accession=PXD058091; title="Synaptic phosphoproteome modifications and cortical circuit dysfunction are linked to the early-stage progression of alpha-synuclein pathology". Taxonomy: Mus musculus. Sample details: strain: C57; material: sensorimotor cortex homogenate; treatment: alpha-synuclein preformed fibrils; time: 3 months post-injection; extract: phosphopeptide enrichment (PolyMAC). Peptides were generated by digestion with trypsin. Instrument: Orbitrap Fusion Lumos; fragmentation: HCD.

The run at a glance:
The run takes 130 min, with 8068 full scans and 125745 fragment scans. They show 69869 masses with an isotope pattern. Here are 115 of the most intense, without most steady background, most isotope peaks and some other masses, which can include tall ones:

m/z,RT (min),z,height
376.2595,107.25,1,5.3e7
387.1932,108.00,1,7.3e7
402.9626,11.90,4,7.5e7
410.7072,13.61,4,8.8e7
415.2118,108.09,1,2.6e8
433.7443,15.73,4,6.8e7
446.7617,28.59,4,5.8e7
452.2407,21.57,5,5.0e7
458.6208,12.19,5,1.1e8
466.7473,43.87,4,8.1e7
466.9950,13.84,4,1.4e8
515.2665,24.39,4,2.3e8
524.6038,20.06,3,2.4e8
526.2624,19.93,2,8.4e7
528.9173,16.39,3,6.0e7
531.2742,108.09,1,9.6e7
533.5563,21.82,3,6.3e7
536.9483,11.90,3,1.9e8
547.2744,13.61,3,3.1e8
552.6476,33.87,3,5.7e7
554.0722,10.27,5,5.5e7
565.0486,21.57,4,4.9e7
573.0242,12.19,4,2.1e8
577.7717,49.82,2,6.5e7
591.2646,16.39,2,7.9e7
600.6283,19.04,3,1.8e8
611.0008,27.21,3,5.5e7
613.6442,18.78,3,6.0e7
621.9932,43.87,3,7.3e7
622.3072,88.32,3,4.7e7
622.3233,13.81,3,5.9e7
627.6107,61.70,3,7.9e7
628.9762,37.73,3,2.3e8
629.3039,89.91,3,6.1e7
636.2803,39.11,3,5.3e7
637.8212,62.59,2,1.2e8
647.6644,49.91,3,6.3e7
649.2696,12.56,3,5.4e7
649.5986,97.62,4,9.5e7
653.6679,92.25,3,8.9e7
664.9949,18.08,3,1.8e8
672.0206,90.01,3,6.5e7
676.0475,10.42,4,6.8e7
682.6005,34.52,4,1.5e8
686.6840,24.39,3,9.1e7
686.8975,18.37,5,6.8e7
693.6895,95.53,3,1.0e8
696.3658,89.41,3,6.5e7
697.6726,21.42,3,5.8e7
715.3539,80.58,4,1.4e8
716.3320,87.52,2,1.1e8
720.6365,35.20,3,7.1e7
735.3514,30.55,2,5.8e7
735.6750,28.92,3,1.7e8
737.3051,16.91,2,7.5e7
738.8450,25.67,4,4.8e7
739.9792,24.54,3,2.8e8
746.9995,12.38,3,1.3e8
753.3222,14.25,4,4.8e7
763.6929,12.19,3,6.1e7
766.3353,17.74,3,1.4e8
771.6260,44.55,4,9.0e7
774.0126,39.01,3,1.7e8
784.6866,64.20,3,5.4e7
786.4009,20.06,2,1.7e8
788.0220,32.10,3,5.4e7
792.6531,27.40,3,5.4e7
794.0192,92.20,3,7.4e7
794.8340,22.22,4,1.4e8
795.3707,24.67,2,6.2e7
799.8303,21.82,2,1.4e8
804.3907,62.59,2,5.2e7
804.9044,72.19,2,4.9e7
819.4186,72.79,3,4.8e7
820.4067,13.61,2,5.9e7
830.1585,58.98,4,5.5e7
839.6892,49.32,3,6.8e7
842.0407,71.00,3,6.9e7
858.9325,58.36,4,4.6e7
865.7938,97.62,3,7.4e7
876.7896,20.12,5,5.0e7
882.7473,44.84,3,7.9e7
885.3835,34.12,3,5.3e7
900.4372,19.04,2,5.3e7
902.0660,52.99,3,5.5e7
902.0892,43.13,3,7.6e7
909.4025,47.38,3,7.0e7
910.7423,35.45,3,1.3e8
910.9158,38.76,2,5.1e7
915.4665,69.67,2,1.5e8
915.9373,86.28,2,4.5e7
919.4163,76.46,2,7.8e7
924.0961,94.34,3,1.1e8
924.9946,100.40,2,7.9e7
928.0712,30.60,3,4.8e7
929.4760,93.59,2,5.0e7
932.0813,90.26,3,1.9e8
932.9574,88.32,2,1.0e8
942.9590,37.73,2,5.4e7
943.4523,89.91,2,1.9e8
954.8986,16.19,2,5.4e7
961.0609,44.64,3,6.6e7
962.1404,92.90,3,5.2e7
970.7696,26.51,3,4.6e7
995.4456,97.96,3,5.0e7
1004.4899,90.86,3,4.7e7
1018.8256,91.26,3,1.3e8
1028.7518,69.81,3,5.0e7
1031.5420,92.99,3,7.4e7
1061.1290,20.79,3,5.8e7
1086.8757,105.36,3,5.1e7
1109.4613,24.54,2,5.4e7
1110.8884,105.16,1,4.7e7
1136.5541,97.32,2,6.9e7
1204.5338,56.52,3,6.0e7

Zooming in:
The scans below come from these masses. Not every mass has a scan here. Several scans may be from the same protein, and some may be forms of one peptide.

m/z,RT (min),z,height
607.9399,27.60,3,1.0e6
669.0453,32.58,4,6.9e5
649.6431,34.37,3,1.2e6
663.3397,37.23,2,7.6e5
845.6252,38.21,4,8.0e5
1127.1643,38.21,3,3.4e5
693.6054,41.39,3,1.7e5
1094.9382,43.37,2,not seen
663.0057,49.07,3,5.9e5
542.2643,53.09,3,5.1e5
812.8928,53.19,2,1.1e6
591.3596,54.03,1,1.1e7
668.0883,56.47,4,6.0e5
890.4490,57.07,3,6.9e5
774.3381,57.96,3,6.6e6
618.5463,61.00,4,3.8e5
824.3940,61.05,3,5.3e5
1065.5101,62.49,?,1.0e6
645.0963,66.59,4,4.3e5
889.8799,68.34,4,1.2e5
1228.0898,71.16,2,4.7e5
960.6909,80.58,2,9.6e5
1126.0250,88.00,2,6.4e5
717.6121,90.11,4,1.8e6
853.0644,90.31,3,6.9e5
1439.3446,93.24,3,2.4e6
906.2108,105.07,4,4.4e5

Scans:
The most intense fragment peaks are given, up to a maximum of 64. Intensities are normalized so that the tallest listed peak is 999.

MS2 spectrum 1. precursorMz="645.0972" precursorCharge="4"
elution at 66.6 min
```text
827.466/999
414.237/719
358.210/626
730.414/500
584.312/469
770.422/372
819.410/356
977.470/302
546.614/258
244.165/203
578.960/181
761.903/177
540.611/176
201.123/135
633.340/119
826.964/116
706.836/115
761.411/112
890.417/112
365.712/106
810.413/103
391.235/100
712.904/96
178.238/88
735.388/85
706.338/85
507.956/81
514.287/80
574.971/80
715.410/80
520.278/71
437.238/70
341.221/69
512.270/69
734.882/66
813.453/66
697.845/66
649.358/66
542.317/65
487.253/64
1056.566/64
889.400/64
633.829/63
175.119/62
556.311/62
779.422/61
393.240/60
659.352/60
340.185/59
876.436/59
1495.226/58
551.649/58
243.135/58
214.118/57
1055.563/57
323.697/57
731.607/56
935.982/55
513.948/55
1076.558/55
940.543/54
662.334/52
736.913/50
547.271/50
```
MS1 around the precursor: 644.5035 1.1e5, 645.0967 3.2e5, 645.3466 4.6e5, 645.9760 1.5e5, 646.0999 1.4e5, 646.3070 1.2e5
Hits:
* VHRPRS[Phospho]PILEEKDIPPLEFPK | 0.99
Protein: Bromodomain PHD finger transcription factor (Bptf, A2A654)
Annotation:
243.135: LE internal
244.165: y2
323.697: b5++
340.185: PLE internal
358.210: b6-H3PO4++
365.712: y6++
391.235: y3
393.240: b3
414.237: y7++
437.238: PPLE internal
487.253: PLEF internal
512.270: b8++
520.278: y4
546.614: b13+++
584.312: b14+++
633.340: b10++
697.845: b11++
712.904: b12-H3PO4++
715.410: b6-H3PO4
730.414: y6
761.903: b12++
770.422: b13-H3PO4++
810.413: b13-H2O++
819.410: b13++
826.964: b14-H3PO4++
827.466: y7
940.543: y8
1055.563: y9
1056.566: y9 13C

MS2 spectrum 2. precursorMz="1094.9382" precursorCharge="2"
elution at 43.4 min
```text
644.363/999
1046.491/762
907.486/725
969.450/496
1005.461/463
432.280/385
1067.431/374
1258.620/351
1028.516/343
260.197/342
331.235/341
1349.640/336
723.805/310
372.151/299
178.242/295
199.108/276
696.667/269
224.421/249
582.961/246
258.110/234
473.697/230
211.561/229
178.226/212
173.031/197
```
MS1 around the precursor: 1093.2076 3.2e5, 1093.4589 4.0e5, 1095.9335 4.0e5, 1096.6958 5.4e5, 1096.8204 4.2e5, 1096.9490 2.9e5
Hits:
* NSSTGPTPDC[Carbamidomethyl]S[Phospho]PPS[Phospho]PDTALK | 0.65
* NSSTGPT[Phospho]PDC[Carbamidomethyl]SPPS[Phospho]PDTALK | 0.15
The doubt is over which residue is modified.
Protein: Ankyrin repeat and sterile alpha motif domain-containing protein 1B (Anks1b, Q8BIZ1), if the peptide is right
Annotation under the best match:
199.108: PT internal
260.197: y2
331.235: y3
372.151: b4-H2O
432.280: y4
644.363: y6
723.805: y13-H3PO4++
907.486: y9-H3PO4
1005.461: y9

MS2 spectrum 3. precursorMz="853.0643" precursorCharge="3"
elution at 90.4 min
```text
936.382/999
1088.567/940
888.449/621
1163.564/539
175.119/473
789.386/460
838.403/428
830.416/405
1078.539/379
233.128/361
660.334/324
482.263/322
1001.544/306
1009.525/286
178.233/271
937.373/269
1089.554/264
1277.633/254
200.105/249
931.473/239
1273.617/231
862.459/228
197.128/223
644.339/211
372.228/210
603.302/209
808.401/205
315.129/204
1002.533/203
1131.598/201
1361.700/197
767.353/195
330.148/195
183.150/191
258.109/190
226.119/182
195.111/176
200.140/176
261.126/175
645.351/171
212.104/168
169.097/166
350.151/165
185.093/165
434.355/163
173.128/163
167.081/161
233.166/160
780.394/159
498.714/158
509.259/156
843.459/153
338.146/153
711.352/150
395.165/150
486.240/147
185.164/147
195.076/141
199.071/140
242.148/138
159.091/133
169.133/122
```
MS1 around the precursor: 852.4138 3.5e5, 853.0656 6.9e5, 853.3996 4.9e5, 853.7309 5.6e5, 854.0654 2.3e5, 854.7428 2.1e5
Hits:
* HS[Phospho]QSLTMAPYSSVSLVEQLEDR | 0.40
* HSQS[Phospho]LTMAPYSSVSLVEQLEDR | 0.35
* HSQSLT[Phospho]MAPYSSVSLVEQLEDR | 0.15
The doubt is over which residue is modified.
Protein: Protein FAM81A (Fam81a, Q3UXZ6)
Annotation under the best match:
175.119: y1
660.334: y5
767.353: b7-H3PO4
789.386: y6
838.403: b8-H3PO4
888.449: y7
936.382: b8
1001.544: y8
1088.567: y9
1361.700: y12

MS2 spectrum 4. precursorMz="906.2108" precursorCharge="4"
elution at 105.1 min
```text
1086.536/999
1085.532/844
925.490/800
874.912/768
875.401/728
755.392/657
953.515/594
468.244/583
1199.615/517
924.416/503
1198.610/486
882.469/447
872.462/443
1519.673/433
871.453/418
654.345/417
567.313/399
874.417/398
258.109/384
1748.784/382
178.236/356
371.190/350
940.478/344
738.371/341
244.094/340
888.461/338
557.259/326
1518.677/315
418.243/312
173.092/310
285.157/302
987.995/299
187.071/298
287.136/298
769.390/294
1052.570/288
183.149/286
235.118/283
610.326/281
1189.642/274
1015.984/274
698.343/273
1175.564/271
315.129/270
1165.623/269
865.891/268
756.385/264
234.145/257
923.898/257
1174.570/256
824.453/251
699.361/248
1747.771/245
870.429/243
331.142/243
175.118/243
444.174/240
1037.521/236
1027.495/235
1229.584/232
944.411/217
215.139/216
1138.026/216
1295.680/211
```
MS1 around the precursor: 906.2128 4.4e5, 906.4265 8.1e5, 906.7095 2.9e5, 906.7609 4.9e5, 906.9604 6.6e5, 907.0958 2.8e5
Hits:
* MPIIQDALAVLTNAVIIPHSGWENS[Phospho]PLQDDRK | 0.80
* MPIIQDALAVLTNAVIIPHS[Phospho]GWENSPLQDDRK | 0.05
The doubt is over which residue is modified.
Protein: Catenin delta-2 (Ctnnd2, O35927)
Annotation under the best match:
418.243: y3
698.343: b6
756.385: y6-H2O
769.390: b7
871.453: y7
872.462: y7 13C
874.417: y15-H3PO4++
874.912: y15-H3PO4++ 13C
882.469: b8
940.478: y8-H3PO4
953.515: b9
1027.495: y17-H2O++
1052.570: b10
1747.771: y15-H3PO4
1748.784: y15-H3PO4 13C
Probably co-isolated: ADQELMTYSHDNIIC[Carbamidomethyl]GITSVSFSK (3+, m/z 906.09): b2 187.071, y2 234.145, b3 315.129, y4 468.244, y5 567.313, y6 654.345, y7 755.392, y9 925.490, y11 1198.610

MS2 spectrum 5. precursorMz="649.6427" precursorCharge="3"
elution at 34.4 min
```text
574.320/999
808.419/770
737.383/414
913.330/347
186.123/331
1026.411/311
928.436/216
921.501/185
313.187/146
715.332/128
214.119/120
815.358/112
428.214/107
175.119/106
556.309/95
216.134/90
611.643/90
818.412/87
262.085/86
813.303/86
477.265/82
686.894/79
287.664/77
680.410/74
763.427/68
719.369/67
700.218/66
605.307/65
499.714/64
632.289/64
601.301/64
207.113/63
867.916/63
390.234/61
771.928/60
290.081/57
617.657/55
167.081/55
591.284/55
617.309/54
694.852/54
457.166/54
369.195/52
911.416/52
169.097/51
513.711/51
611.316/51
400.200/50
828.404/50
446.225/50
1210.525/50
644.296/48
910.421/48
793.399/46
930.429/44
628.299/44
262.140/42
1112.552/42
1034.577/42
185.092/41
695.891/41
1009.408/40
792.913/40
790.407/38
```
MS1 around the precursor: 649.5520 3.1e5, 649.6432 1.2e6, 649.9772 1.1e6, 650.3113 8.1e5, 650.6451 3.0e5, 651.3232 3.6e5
Hits:
* NVS[Phospho]KSDSDLIAYPSKDK | 0.35
* NVSKS[Phospho]DSDLIAYPSKDK | 0.35
* NVSKSDS[Phospho]DLIAYPSKDK | 0.25
The doubt is over which residue is modified.
Protein: Ankyrin repeat and sterile alpha motif domain-containing protein 1B (Anks1b, Q8BIZ1)
Annotation under the best match:
167.081: PS-H2O internal
185.092: PS internal
186.123: a2
214.119: b2
216.134: KS internal
262.140: y2
287.664: y5++
313.187: PSK internal
369.195: y6++
390.234: y3
428.214: PSKD internal
457.166: b8++
477.265: y4
513.711: b9++
556.309: y5-H2O
574.320: y5
719.369: y6-H2O
737.383: y6
790.407: y7-H2O
808.419: y7
815.358: b8-H3PO4
818.412: y15-H3PO4++
913.330: b8
921.501: y8
928.436: b9-H3PO4
1026.411: b9
1034.577: y9
1112.552: b11-H3PO4
1210.525: b11

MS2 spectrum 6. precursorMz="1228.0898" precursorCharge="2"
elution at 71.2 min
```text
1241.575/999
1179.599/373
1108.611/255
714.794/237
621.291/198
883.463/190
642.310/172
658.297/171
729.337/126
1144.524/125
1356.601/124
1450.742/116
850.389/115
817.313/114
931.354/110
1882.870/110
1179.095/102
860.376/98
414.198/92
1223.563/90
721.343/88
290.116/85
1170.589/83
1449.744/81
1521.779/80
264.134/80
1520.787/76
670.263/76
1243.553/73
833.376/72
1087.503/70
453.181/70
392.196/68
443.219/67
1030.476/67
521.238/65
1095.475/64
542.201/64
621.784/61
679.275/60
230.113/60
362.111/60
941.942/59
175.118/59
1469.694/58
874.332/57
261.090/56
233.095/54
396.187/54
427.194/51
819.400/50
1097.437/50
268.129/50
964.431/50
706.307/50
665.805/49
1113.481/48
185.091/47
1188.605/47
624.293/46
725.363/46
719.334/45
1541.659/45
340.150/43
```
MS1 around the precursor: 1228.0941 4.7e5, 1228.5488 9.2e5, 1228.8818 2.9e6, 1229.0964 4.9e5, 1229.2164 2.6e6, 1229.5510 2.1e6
Hits:
* TGMYVATLAGSQS[Phospho]PKPLMVHMR | 0.70
* TGMYVATLAGS[Phospho]QSPKPLMVHMR | 0.15
The doubt is over which residue is modified.
Protein: Sodium-dependent proline transporter (Slc6a7, Q6PGE7)
Annotation under the best match:
175.118: y1
290.116: b3
443.219: y3
453.181: b4
819.400: b8-H2O
883.463: y7
1108.611: y9
1179.095: prec-H3PO4++
1449.744: y13-H3PO4
1450.742: y13-H3PO4 13C
1520.787: y14-H3PO4
1521.779: y14-H3PO4 13C

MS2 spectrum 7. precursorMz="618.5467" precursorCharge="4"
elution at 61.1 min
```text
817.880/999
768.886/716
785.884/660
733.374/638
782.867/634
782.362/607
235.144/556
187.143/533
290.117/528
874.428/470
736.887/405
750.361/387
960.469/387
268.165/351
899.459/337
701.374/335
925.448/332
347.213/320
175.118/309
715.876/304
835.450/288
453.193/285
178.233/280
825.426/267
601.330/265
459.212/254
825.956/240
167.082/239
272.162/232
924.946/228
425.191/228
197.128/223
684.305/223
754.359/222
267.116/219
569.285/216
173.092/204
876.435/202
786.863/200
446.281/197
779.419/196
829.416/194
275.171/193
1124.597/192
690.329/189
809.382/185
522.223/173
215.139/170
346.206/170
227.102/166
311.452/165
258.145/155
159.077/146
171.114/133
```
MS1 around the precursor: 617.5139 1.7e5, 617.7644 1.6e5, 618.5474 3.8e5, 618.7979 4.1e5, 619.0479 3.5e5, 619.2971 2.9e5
Hits:
* TGMYVATLAGSQS[Phospho]PKPLMVHM[Oxidation]R | 0.80
* TGMYVATLAGS[Phospho]QSPKPLMVHM[Oxidation]R | 0.15
The doubt is over which residue is modified.
Protein: Sodium-dependent proline transporter (Slc6a7, Q6PGE7)
Annotation under the best match:
159.077: b2
175.118: y1
272.162: VAT internal
290.117: b3
459.212: y3
733.374: y13-H3PO4++
750.361: y13-CH4SO++
768.886: y14-H3PO4++
782.362: y13++
782.867: y13++ 13C
785.884: y14-CH4SO++
786.863: b15++
809.382: y14-NH3++
817.880: y14++
825.426: y15-H3PO4++
874.428: y15++
899.459: y7
924.946: y16++
925.448: y16++ 13C
960.469: y17++
1124.597: y9

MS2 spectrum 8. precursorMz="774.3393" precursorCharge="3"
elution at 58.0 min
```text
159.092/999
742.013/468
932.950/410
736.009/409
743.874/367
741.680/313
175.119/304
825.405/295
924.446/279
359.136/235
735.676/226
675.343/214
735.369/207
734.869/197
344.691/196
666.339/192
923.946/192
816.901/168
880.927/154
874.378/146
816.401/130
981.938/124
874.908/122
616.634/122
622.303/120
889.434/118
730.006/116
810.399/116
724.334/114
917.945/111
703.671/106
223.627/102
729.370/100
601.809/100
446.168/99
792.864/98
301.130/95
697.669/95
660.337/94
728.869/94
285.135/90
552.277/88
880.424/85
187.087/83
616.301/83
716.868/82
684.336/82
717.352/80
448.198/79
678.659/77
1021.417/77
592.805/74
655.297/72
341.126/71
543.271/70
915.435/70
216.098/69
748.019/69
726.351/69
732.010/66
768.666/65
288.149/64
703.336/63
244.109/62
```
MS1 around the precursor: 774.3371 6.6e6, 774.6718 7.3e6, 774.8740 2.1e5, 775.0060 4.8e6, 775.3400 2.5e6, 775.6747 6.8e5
Hits:
* DGWSQYHFVAS[Phospho]SSTIERDR | 0.30
* DGWSQYHFVASS[Phospho]STIERDR | 0.25
* DGWSQYHFVASSS[Phospho]TIERDR | 0.25
* DGWSQYHFVASSST[Phospho]IERDR | 0.15
The doubt is over which residue is modified.
Protein: Catenin delta-2 (Ctnnd2, O35927)
Annotation under the best match:
159.092: immonium W
175.119: y1
216.098: SQ internal
223.627: y3++
244.109: GW internal
285.135: HF internal
288.149: y4++
301.130: YH internal
341.126: b3-H2O
344.691: y5++
359.136: b3
446.168: b4
448.198: YHF internal
552.277: y10-H3PO4++
601.809: y11-H3PO4++
675.343: y12-H3PO4++
724.334: y12++
741.680: prec-H3PO4+++
742.013: prec-H3PO4+++ 13C
743.874: y13-H3PO4++
768.666: prec-NH3+++
792.864: y13++
825.405: y14-H3PO4++
889.434: y15-H3PO4++
932.950: y16-H3PO4++
981.938: y16++
1021.417: b8

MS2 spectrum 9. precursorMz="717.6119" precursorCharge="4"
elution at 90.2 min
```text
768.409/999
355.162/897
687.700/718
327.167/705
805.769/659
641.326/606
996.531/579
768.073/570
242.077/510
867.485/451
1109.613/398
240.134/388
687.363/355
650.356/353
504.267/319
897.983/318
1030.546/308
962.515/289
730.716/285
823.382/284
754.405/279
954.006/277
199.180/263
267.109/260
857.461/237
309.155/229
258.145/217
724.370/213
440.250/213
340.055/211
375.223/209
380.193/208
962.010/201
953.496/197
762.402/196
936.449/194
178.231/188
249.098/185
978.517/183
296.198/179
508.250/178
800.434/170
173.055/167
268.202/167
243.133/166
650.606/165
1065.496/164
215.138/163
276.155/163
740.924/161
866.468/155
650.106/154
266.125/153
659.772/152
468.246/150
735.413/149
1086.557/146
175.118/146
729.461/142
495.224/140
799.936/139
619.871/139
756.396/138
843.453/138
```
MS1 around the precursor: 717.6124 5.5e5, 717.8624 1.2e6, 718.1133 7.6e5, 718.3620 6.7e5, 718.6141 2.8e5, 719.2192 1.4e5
Hits:
* GDS[Phospho]LILEHQWELEKLELLHEVEK | 0.99
Protein: Kinesin-like protein KIF1B (Kif1b, Q60575)
Annotation:
173.055: b2
215.138: LE-CO internal
242.077: b3-H3PO4
243.133: LE internal
249.098: EH-H2O internal
258.145: y2-H2O
266.125: HQ internal
267.109: EH internal
276.155: y2
340.055: b3
355.162: b4-H3PO4
375.223: y3
380.193: LEH internal
468.246: b5-H3PO4
504.267: y4
508.250: LEHQ internal
641.326: y5
687.363: y16+++
687.700: y16+++ 13C
754.405: y6
768.073: y18+++
768.409: y18+++ 13C
805.769: y19+++
843.453: y20+++
867.485: y7
897.983: y14++
936.449: b15++
953.496: y15-NH3++
954.006: y15-NH3++ 13C
962.010: y15++
962.515: y15++ 13C
978.517: y8-H2O
996.531: y8
1030.546: y16++
1086.557: y17-NH3++
1109.613: y9

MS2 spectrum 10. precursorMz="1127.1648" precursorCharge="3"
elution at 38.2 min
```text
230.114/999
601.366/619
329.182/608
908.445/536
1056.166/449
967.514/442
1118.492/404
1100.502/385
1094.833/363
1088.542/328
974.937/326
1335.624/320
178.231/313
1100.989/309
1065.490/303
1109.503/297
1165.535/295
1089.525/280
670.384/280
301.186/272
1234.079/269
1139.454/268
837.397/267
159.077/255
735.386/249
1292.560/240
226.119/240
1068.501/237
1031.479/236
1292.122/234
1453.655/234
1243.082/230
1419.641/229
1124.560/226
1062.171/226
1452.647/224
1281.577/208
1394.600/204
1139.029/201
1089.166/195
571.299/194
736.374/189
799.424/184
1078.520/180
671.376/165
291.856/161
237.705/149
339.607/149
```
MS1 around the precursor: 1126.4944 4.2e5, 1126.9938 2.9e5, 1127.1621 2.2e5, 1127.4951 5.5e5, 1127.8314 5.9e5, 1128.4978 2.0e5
Hits:
* SAAVLEEHAQEDTAQETHLSS[Phospho]PAES[Phospho]PQKTK | 0.80
* SAAVLEEHAQEDTAQETHLS[Phospho]SPAES[Phospho]PQKTK | 0.05
The doubt is over which residue is modified.
Protein: Ankyrin repeat and sterile alpha motif domain-containing protein 1B (Anks1b, Q8BIZ1)
Annotation under the best match:
159.077: b2
226.119: PQ internal
230.114: b3
301.186: y5++
329.182: b4
571.299: b6
601.366: y5
670.384: y6-H3PO4
799.424: y7-H3PO4
837.397: b8
908.445: b9
967.514: y9-H3PO4
1065.490: y9
1165.535: b11
1452.647: b14
1453.655: b27-H3PO4++

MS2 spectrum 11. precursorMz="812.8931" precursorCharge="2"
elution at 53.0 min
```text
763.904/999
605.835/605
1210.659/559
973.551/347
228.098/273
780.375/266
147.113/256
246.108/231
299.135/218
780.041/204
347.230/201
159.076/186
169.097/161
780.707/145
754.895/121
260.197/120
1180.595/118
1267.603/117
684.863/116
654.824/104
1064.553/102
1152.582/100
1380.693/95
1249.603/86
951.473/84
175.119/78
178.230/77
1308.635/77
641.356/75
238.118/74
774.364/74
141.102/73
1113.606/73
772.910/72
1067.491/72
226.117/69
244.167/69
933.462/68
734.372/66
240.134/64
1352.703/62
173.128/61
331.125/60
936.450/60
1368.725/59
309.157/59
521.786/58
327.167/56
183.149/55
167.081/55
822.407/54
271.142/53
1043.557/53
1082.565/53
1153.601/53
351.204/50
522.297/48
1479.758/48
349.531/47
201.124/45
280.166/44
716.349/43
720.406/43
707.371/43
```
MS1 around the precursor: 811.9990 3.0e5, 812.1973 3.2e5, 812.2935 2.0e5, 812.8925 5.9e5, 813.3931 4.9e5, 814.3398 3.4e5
Hits:
* SASAPAS[Phospho]PREMISLK | 0.99
Protein: Catenin delta-2 (Ctnnd2, O35927)
Annotation:
141.102: AP-CO internal
147.113: y1
159.076: b2
169.097: AP internal
173.128: IS-CO internal
201.124: IS internal
228.098: b3-H2O
240.134: APA internal
246.108: b3
260.197: y2
299.135: b4-H2O
327.167: ASAP internal
347.230: y3
521.786: y9-H3PO4++
605.835: y11-H3PO4++
641.356: y12-H3PO4++
654.824: y11++
684.863: y13-H3PO4++
763.904: prec-H3PO4++
936.450: b10-H3PO4
973.551: y8
1067.491: b11-H3PO4
1113.606: y10-H3PO4
1210.659: y11-H3PO4
1267.603: b13-H3PO4
1308.635: y11
1368.725: y13-H3PO4
1380.693: b14-H3PO4

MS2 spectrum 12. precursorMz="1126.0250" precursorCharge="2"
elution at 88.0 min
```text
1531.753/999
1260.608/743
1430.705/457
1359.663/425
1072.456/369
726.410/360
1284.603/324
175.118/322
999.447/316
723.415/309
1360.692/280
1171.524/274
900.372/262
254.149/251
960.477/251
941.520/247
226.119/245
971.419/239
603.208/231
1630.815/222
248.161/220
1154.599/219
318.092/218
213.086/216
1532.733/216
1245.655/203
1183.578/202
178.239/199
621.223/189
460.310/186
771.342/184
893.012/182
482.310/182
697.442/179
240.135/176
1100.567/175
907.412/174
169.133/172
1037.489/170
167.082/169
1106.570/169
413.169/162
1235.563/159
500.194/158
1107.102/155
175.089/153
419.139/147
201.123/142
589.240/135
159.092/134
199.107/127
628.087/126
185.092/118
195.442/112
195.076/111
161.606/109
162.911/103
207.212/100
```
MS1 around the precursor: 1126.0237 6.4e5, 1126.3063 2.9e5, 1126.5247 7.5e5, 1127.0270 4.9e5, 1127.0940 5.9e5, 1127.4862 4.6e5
Hits:
* AMSDDTVTAVC[Carbamidomethyl]C[Carbamidomethyl]TLHEVITK | 0.90
Protein: Catenin delta-2 (Ctnnd2, O35927)
Annotation:
175.089: a2
248.161: y2
318.092: SDD internal
419.139: SDDT internal
460.310: y4
603.208: b6-H2O
621.223: b6
726.410: y6
1100.567: y9
1260.608: y10
1359.663: y11
1430.705: y12
1531.753: y13
1630.815: y14

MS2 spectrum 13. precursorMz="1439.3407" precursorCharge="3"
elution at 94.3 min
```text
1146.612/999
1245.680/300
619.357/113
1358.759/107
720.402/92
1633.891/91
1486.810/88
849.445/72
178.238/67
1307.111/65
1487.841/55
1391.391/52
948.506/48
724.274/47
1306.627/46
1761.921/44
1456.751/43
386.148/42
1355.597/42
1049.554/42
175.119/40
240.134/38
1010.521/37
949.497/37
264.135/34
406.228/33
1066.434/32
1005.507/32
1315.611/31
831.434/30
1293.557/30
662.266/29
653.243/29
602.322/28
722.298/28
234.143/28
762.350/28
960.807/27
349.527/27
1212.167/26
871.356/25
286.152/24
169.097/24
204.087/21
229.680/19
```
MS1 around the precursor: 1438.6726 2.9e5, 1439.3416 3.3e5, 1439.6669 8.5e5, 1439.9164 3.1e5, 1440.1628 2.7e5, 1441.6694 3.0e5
Hits:
* SSSMDQKTPEANSRASSPC[Carbamidomethyl]QEFEQFQIVPTVETPYLAR | 0.90
Protein: Kinesin-like protein KIF1B (Kif1b, Q60575)
Annotation:
175.119: y1
386.148: PC[Carbamidomethyl]Q internal
602.322: y5-NH3
619.357: y5
720.402: y6
831.434: y7-H2O
849.445: y7
948.506: y8
1010.521: y17-H2O++
1049.554: y9
1146.612: y10
1245.680: y11
1358.759: y12
1486.810: y13
1633.891: y14
1761.921: y15

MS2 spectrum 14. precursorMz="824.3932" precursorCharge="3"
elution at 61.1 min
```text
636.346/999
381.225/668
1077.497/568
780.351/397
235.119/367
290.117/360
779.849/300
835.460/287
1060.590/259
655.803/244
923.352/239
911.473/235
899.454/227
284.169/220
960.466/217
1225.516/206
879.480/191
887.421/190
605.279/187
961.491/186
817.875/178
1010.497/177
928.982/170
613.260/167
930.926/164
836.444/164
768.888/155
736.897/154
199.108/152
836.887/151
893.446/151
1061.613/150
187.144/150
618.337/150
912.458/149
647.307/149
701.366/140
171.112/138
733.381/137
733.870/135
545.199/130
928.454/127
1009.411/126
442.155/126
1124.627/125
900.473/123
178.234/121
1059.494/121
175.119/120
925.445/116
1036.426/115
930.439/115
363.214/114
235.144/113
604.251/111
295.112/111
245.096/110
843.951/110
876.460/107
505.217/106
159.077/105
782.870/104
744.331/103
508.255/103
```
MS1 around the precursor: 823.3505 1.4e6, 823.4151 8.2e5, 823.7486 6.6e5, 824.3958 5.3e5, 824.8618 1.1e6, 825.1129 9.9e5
Hits:
* TGMYVATLAGSQS[Phospho]PKPLMVHM[Oxidation]R | 0.60
* TGMYVATLAGS[Phospho]QSPKPLM[Oxidation]VHMR | 0.20
* TGMYVATLAGS[Phospho]QSPKPLMVHM[Oxidation]R | 0.10
The doubt is over which residue is modified.
Protein: Sodium-dependent proline transporter (Slc6a7, Q6PGE7)
Annotation under the best match:
159.077: b2
175.119: y1
290.117: b3
605.279: b6-H2O
733.381: y13-H3PO4++
768.888: y14-H3PO4++
817.875: y14++
835.460: y7-CH4SO
899.454: y7
911.473: y17-H3PO4++
960.466: y17++

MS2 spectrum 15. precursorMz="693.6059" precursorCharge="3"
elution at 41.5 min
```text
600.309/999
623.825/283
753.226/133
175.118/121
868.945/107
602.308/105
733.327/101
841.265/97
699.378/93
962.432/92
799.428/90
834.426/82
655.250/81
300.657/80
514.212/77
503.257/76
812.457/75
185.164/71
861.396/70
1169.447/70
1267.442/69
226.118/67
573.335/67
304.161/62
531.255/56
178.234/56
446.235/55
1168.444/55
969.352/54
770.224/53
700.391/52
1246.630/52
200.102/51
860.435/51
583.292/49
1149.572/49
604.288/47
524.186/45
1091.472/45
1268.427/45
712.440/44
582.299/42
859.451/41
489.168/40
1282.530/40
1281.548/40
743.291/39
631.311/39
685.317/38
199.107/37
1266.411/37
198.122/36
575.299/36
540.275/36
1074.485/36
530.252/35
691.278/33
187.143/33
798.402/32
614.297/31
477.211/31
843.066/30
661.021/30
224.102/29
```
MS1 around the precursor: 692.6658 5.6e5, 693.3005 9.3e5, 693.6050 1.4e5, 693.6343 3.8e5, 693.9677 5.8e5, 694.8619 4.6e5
Hits:
* RDS[Phospho]C[Carbamidomethyl]GGGAFETQENWER | 0.90
Protein: Sterol regulatory element-binding protein cleavage-activating protein (Scap, Q6GQT6)
Annotation:
175.118: y1
304.161: y2
604.288: y4
733.327: y5
743.291: b8-H3PO4
770.224: b7
841.265: b8
861.396: y6
962.432: y7
1091.472: y8

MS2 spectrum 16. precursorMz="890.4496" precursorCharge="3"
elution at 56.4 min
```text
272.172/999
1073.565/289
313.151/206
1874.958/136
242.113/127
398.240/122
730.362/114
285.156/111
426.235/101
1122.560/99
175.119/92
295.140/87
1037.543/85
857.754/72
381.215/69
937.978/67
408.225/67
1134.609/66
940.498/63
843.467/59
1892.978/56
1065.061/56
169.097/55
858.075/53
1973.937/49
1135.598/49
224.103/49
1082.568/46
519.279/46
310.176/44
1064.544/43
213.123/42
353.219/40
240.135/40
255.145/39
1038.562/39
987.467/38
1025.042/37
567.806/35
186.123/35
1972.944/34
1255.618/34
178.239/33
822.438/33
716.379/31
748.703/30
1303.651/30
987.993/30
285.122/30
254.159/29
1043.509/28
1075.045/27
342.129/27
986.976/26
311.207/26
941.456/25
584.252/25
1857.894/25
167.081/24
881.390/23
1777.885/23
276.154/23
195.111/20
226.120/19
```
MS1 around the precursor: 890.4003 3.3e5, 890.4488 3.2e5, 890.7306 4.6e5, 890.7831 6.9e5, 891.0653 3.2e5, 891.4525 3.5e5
Hits:
* SGPALPPEGTLARS[Phospho]PSIDSIQKDPR | 0.50
* SGPALPPEGTLARSPS[Phospho]IDSIQKDPR | 0.35
The doubt is over which residue is modified.
Protein: Catenin delta-2 (Ctnnd2, O35927)
Annotation under the best match:
169.097: PA internal
175.119: y1
195.111: PP internal
224.103: b3-H2O
226.120: GPA internal
242.113: b3
254.159: y2-H2O
255.145: y2-NH3
272.172: y2
285.156: a4
295.140: b4-H2O
313.151: b4
398.240: a5
408.225: b5-H2O
426.235: b5
843.467: y7
1025.042: y19-H3PO4++
1073.565: b12-H2O
1122.560: y20++

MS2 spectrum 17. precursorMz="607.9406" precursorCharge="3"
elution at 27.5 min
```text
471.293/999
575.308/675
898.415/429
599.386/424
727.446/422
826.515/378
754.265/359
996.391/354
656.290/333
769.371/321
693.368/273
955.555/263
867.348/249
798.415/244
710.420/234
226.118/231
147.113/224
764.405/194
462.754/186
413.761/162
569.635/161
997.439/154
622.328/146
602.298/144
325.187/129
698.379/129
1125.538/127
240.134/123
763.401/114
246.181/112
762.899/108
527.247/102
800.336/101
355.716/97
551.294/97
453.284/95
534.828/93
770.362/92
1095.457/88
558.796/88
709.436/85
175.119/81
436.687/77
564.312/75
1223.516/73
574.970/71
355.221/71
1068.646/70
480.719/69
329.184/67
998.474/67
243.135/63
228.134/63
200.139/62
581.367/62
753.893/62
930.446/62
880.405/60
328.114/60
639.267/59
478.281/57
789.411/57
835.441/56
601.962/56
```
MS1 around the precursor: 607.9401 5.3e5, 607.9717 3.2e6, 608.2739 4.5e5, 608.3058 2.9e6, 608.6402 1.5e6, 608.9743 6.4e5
Hits:
* TGS[Phospho]QHGPQNAAAATFQR | 0.50
* T[Phospho]GSQHGPQNAAAATFQR | 0.40
The doubt is over which residue is modified.
Protein: Catenin delta-2 (Ctnnd2, O35927)
Annotation under the best match:
175.119: y1
480.719: b10-H3PO4++
551.294: y4
622.328: y5
693.368: y6
764.405: y7
835.441: y8

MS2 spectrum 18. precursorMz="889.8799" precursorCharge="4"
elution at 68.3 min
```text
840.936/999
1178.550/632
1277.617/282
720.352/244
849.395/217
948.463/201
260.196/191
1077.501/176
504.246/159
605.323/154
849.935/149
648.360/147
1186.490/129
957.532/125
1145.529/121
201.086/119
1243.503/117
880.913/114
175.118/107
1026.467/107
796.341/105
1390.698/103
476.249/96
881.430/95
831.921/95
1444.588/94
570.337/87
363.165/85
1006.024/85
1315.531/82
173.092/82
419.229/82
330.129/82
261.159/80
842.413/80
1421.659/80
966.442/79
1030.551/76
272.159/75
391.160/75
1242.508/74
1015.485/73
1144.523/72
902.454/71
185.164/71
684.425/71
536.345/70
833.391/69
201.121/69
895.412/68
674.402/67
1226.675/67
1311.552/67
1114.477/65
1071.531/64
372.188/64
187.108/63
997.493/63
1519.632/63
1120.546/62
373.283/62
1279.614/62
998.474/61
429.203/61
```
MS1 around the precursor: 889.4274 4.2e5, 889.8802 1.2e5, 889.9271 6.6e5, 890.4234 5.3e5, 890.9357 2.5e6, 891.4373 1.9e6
Hits:
* VSGQVGSRS[Phospho]PSMISNDSETLEEC[Carbamidomethyl]MVC[Carbamidomethyl]SDMKR | 0.40
* VSGQVGSRSPSMIS[Phospho]NDSETLEEC[Carbamidomethyl]MVC[Carbamidomethyl]SDMKR | 0.10
* VSGQVGS[Phospho]RSPSMISNDSETLEEC[Carbamidomethyl]MVC[Carbamidomethyl]SDMKR | 0.10
* VSGQVGSRSPS[Phospho]MISNDSETLEEC[Carbamidomethyl]MVC[Carbamidomethyl]SDMKR | 0.10
The doubt is over which residue is modified.
Protein: E3 ubiquitin-protein ligase MIB1 (Mib1, Q80SY4), if the peptide is right
Annotation under the best match:
175.118: y1
187.108: b2
372.188: b4
796.341: y6
895.412: y7
1026.467: y8
1186.490: y9
1315.531: y10
1444.588: y11

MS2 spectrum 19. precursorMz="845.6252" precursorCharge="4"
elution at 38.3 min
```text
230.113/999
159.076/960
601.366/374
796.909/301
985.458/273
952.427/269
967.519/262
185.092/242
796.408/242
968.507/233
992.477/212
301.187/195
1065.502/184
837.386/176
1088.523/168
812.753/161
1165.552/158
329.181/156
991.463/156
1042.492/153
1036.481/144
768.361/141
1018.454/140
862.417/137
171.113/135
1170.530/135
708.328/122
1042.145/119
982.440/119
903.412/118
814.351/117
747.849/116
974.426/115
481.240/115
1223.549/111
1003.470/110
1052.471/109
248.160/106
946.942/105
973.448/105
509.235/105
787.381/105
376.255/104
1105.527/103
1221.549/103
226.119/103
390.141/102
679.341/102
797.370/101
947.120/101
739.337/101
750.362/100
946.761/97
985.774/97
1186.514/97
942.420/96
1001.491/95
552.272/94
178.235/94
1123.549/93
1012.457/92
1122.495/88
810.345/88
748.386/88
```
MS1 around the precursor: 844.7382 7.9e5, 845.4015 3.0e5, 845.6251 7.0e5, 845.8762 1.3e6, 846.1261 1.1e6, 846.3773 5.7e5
Hits:
* SAAVLEEHAQEDTAQETHLSS[Phospho]PAES[Phospho]PQKTK | 0.75
* SAAVLEEHAQEDTAQETHLS[Phospho]SPAES[Phospho]PQKTK | 0.10
The doubt is over which residue is modified.
Protein: Ankyrin repeat and sterile alpha motif domain-containing protein 1B (Anks1b, Q8BIZ1)
Annotation under the best match:
159.076: b2
230.113: b3
248.160: y2
301.187: y5++
329.181: b4
376.255: y3
481.240: ETHL internal
509.235: LEEH internal
601.366: y5
768.361: y6
967.519: y9-H3PO4
974.426: b18++
1065.502: y9
1165.552: b11
1221.549: y11-H3PO4

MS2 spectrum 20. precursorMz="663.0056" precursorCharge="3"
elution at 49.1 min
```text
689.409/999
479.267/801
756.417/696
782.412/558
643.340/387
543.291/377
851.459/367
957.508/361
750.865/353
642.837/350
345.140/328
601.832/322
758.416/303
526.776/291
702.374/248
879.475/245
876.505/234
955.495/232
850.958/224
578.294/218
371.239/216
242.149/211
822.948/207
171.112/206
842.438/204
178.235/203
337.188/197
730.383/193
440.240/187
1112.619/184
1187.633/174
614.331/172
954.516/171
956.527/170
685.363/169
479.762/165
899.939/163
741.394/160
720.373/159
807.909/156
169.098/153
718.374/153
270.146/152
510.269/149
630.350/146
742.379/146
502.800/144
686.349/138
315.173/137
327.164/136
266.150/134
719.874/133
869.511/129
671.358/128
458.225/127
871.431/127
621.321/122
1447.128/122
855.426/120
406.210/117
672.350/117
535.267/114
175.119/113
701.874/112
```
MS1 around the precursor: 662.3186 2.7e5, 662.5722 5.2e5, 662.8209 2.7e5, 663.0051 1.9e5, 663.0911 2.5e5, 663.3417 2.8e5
Hits:
* TLRPLSHAKS[Phospho]EAELQGLG | 0.95
Protein: SH2 domain-containing protein 5 (Sh2d5, Q8JZW5)
Annotation:
171.112: y2-H2O
371.239: b3
502.800: b9++
601.832: b11-H3PO4++
630.350: prec-H3PO4+++
686.349: b12++
701.874: b13-H3PO4++
750.865: b13++
758.416: b14-H3PO4++
850.958: b16-H3PO4++
851.459: b16-H3PO4++ 13C
871.431: b15++
876.505: b8
899.939: b16++

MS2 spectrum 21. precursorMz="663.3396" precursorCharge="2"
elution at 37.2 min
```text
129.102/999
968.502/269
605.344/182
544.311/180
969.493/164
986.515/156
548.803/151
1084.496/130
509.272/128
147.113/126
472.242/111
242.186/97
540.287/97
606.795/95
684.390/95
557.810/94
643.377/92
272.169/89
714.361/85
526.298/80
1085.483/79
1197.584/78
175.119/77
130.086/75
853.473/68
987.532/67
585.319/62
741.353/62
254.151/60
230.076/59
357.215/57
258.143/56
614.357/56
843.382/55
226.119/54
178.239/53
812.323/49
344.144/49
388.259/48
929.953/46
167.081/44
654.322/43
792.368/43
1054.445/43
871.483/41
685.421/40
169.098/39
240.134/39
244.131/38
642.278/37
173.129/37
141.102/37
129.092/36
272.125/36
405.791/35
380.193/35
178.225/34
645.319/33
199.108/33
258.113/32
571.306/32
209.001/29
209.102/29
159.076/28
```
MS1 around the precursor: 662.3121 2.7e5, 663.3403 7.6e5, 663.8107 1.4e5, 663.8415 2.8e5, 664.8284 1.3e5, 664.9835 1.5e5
Hits:
* IKDDIVSS[Phospho]LQK | 0.65
* IKDDIVS[Phospho]SLQK | 0.30
The doubt is over which residue is modified.
Protein: Protein FAM81A (Fam81a, Q3UXZ6)
Annotation under the best match:
129.102: y1-H2O
130.086: y1-NH3
147.113: y1
242.186: b2
258.143: y2-NH3
344.144: DDI internal
357.215: b3
388.259: y3
472.242: b4
544.311: y5-H3PO4
557.810: y10-H3PO4++
585.319: b5
606.795: y10++
614.357: prec-H3PO4++
642.278: y5
643.377: y6-H3PO4
654.322: prec-H2O++
684.390: b6
741.353: y6
871.483: y8-H3PO4
986.515: y9-H3PO4
1084.496: y9

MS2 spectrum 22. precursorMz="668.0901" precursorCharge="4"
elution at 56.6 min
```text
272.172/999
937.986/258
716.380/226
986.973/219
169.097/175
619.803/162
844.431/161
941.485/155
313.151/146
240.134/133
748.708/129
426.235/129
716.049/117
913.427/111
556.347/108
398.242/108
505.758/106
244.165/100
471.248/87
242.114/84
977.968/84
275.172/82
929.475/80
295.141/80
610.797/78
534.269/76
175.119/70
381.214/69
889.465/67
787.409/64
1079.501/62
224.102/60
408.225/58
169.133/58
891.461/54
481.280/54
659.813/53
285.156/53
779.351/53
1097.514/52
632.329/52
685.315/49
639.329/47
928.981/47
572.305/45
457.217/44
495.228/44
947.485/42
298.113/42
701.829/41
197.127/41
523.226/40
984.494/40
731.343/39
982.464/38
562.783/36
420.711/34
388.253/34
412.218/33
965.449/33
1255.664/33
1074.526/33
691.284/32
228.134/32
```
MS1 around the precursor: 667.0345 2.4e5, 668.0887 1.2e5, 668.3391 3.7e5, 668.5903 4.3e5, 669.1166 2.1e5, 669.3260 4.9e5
Hits:
* SGPALPPEGTLARS[Phospho]PSIDSIQKDPR | 0.65
* SGPALPPEGT[Phospho]LARSPSIDSIQKDPR | 0.10
* SGPALPPEGTLARSPSIDS[Phospho]IQKDPR | 0.05
* SGPALPPEGTLARSPS[Phospho]IDSIQKDPR | 0.05
The doubt is over which residue is modified.
Protein: Catenin delta-2 (Ctnnd2, O35927)
Annotation under the best match:
175.119: y1
224.102: b3-H2O
242.114: b3
272.172: y2
285.156: a4
295.141: b4-H2O
313.151: b4
398.242: a5
408.225: b5-H2O
426.235: b5
748.708: y20+++
1255.664: y11

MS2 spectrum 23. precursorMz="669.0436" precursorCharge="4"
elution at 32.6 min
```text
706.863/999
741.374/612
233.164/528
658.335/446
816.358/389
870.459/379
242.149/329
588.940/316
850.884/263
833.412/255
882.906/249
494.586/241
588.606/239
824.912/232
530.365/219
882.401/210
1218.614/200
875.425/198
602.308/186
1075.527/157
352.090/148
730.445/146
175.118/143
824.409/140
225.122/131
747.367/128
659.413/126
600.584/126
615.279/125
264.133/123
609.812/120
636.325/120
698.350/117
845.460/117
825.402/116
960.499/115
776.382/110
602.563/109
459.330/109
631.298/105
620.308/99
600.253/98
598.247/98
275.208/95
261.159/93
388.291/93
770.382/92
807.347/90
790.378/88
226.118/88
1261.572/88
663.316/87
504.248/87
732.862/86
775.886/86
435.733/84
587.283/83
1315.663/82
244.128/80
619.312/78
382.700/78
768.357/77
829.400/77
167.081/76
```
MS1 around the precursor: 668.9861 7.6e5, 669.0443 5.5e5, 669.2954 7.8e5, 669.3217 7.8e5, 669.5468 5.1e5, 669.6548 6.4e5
Hits:
* FIDKDQQPS[Phospho]GSEGEDDDAEAALKK | 0.65
* FIDKDQQPSGS[Phospho]EGEDDDAEAALKK | 0.35
The doubt is over which residue is modified.
Protein: THUMP domain-containing protein 1 (Thumpd1, Q99J36)
Annotation under the best match:
233.164: a2
244.128: b4-NH3++
261.159: b2
275.208: y2
388.291: y3
459.330: y4
530.365: y5
600.253: y17+++
600.584: y17+++ 13C
619.312: b5
631.298: y12++
659.413: y6
730.445: y7
747.367: b6
850.884: y17-H3PO4++
875.425: b7
960.499: y9
1075.527: y10

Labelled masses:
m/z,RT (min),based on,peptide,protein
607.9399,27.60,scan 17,TGS[Phospho]QHGPQNAAAATFQR (site uncertain),Ctnnd2
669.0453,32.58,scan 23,FIDKDQQPS[Phospho]GSEGEDDDAEAALKK (site uncertain),Thumpd1
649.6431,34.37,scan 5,NVS[Phospho]KSDSDLIAYPSKDK (site uncertain),Anks1b
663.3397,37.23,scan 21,IKDDIVSS[Phospho]LQK (site uncertain),Fam81a
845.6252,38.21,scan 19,SAAVLEEHAQEDTAQETHLSS[Phospho]PAES[Phospho]PQKTK (site uncertain),Anks1b
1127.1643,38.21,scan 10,SAAVLEEHAQEDTAQETHLSS[Phospho]PAES[Phospho]PQKTK (site uncertain),Anks1b
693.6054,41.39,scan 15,RDS[Phospho]C[Carbamidomethyl]GGGAFETQENWER,Scap
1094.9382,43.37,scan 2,NSSTGPTPDC[Carbamidomethyl]S[Phospho]PPS[Phospho]PDTALK (uncertain),"Anks1b, if the peptide is right"
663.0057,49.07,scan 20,TLRPLSHAKS[Phospho]EAELQGLG,Sh2d5
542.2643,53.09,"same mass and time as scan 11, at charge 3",SASAPAS[Phospho]PREMISLK,Ctnnd2
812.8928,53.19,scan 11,SASAPAS[Phospho]PREMISLK,Ctnnd2
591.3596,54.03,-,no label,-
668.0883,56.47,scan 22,SGPALPPEGTLARS[Phospho]PSIDSIQKDPR (site uncertain),Ctnnd2
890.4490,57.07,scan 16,SGPALPPEGTLARS[Phospho]PSIDSIQKDPR (site uncertain),Ctnnd2
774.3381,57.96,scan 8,DGWSQYHFVAS[Phospho]SSTIERDR (site uncertain),Ctnnd2
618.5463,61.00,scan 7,TGMYVATLAGSQS[Phospho]PKPLMVHM[Oxidation]R (site uncertain),Slc6a7
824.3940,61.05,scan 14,TGMYVATLAGSQS[Phospho]PKPLMVHM[Oxidation]R (site uncertain),Slc6a7
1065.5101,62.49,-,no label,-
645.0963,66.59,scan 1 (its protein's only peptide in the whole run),VHRPRS[Phospho]PILEEKDIPPLEFPK,Bptf (rests on one peptide)
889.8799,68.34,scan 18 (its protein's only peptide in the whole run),VSGQVGSRS[Phospho]PSMISNDSETLEEC[Carbamidomethyl]MVC[Carbamidomethyl]SDMKR (only a guess),"Mib1, if the peptide is right (rests on one peptide)"
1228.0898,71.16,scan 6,TGMYVATLAGSQS[Phospho]PKPLMVHMR (site uncertain),Slc6a7
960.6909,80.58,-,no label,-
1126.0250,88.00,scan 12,AMSDDTVTAVC[Carbamidomethyl]C[Carbamidomethyl]TLHEVITK,Ctnnd2
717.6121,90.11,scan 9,GDS[Phospho]LILEHQWELEKLELLHEVEK,Kif1b
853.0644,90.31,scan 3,HS[Phospho]QSLTMAPYSSVSLVEQLEDR (site uncertain),Fam81a
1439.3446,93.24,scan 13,SSSMDQKTPEANSRASSPC[Carbamidomethyl]QEFEQFQIVPTVETPYLAR,Kif1b
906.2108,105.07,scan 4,MPIIQDALAVLTNAVIIPHSGWENS[Phospho]PLQDDRK (site uncertain),Ctnnd2

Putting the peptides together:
- Scans 3 and 21: 2 peptides of Protein FAM81A (Fam81a, Q3UXZ6). These scans cover residues 12-33 and 51-61 of its 364 residues.
- Scans 4, 8, 11, 12, 16, 17 and 22: 6 peptides of Catenin delta-2 (Ctnnd2, O35927). These scans cover residues 469-485, 516-540, 669-700, 976-995, 1051-1069 and 1092-1106 of its 1247 residues.
- Scans 5, 10 and 19: 2 peptides of Ankyrin repeat and sterile alpha motif domain-containing protein 1B (Anks1b, Q8BIZ1). These scans cover residues 291-320 and 734-750 of its 1259 residues. Scan 2 may belong here too.
- Scans 9 and 13: 2 peptides of Kinesin-like protein KIF1B (Kif1b, Q60575). These scans cover residues 1485-1507 and 1643-1680 of its 1816 residues.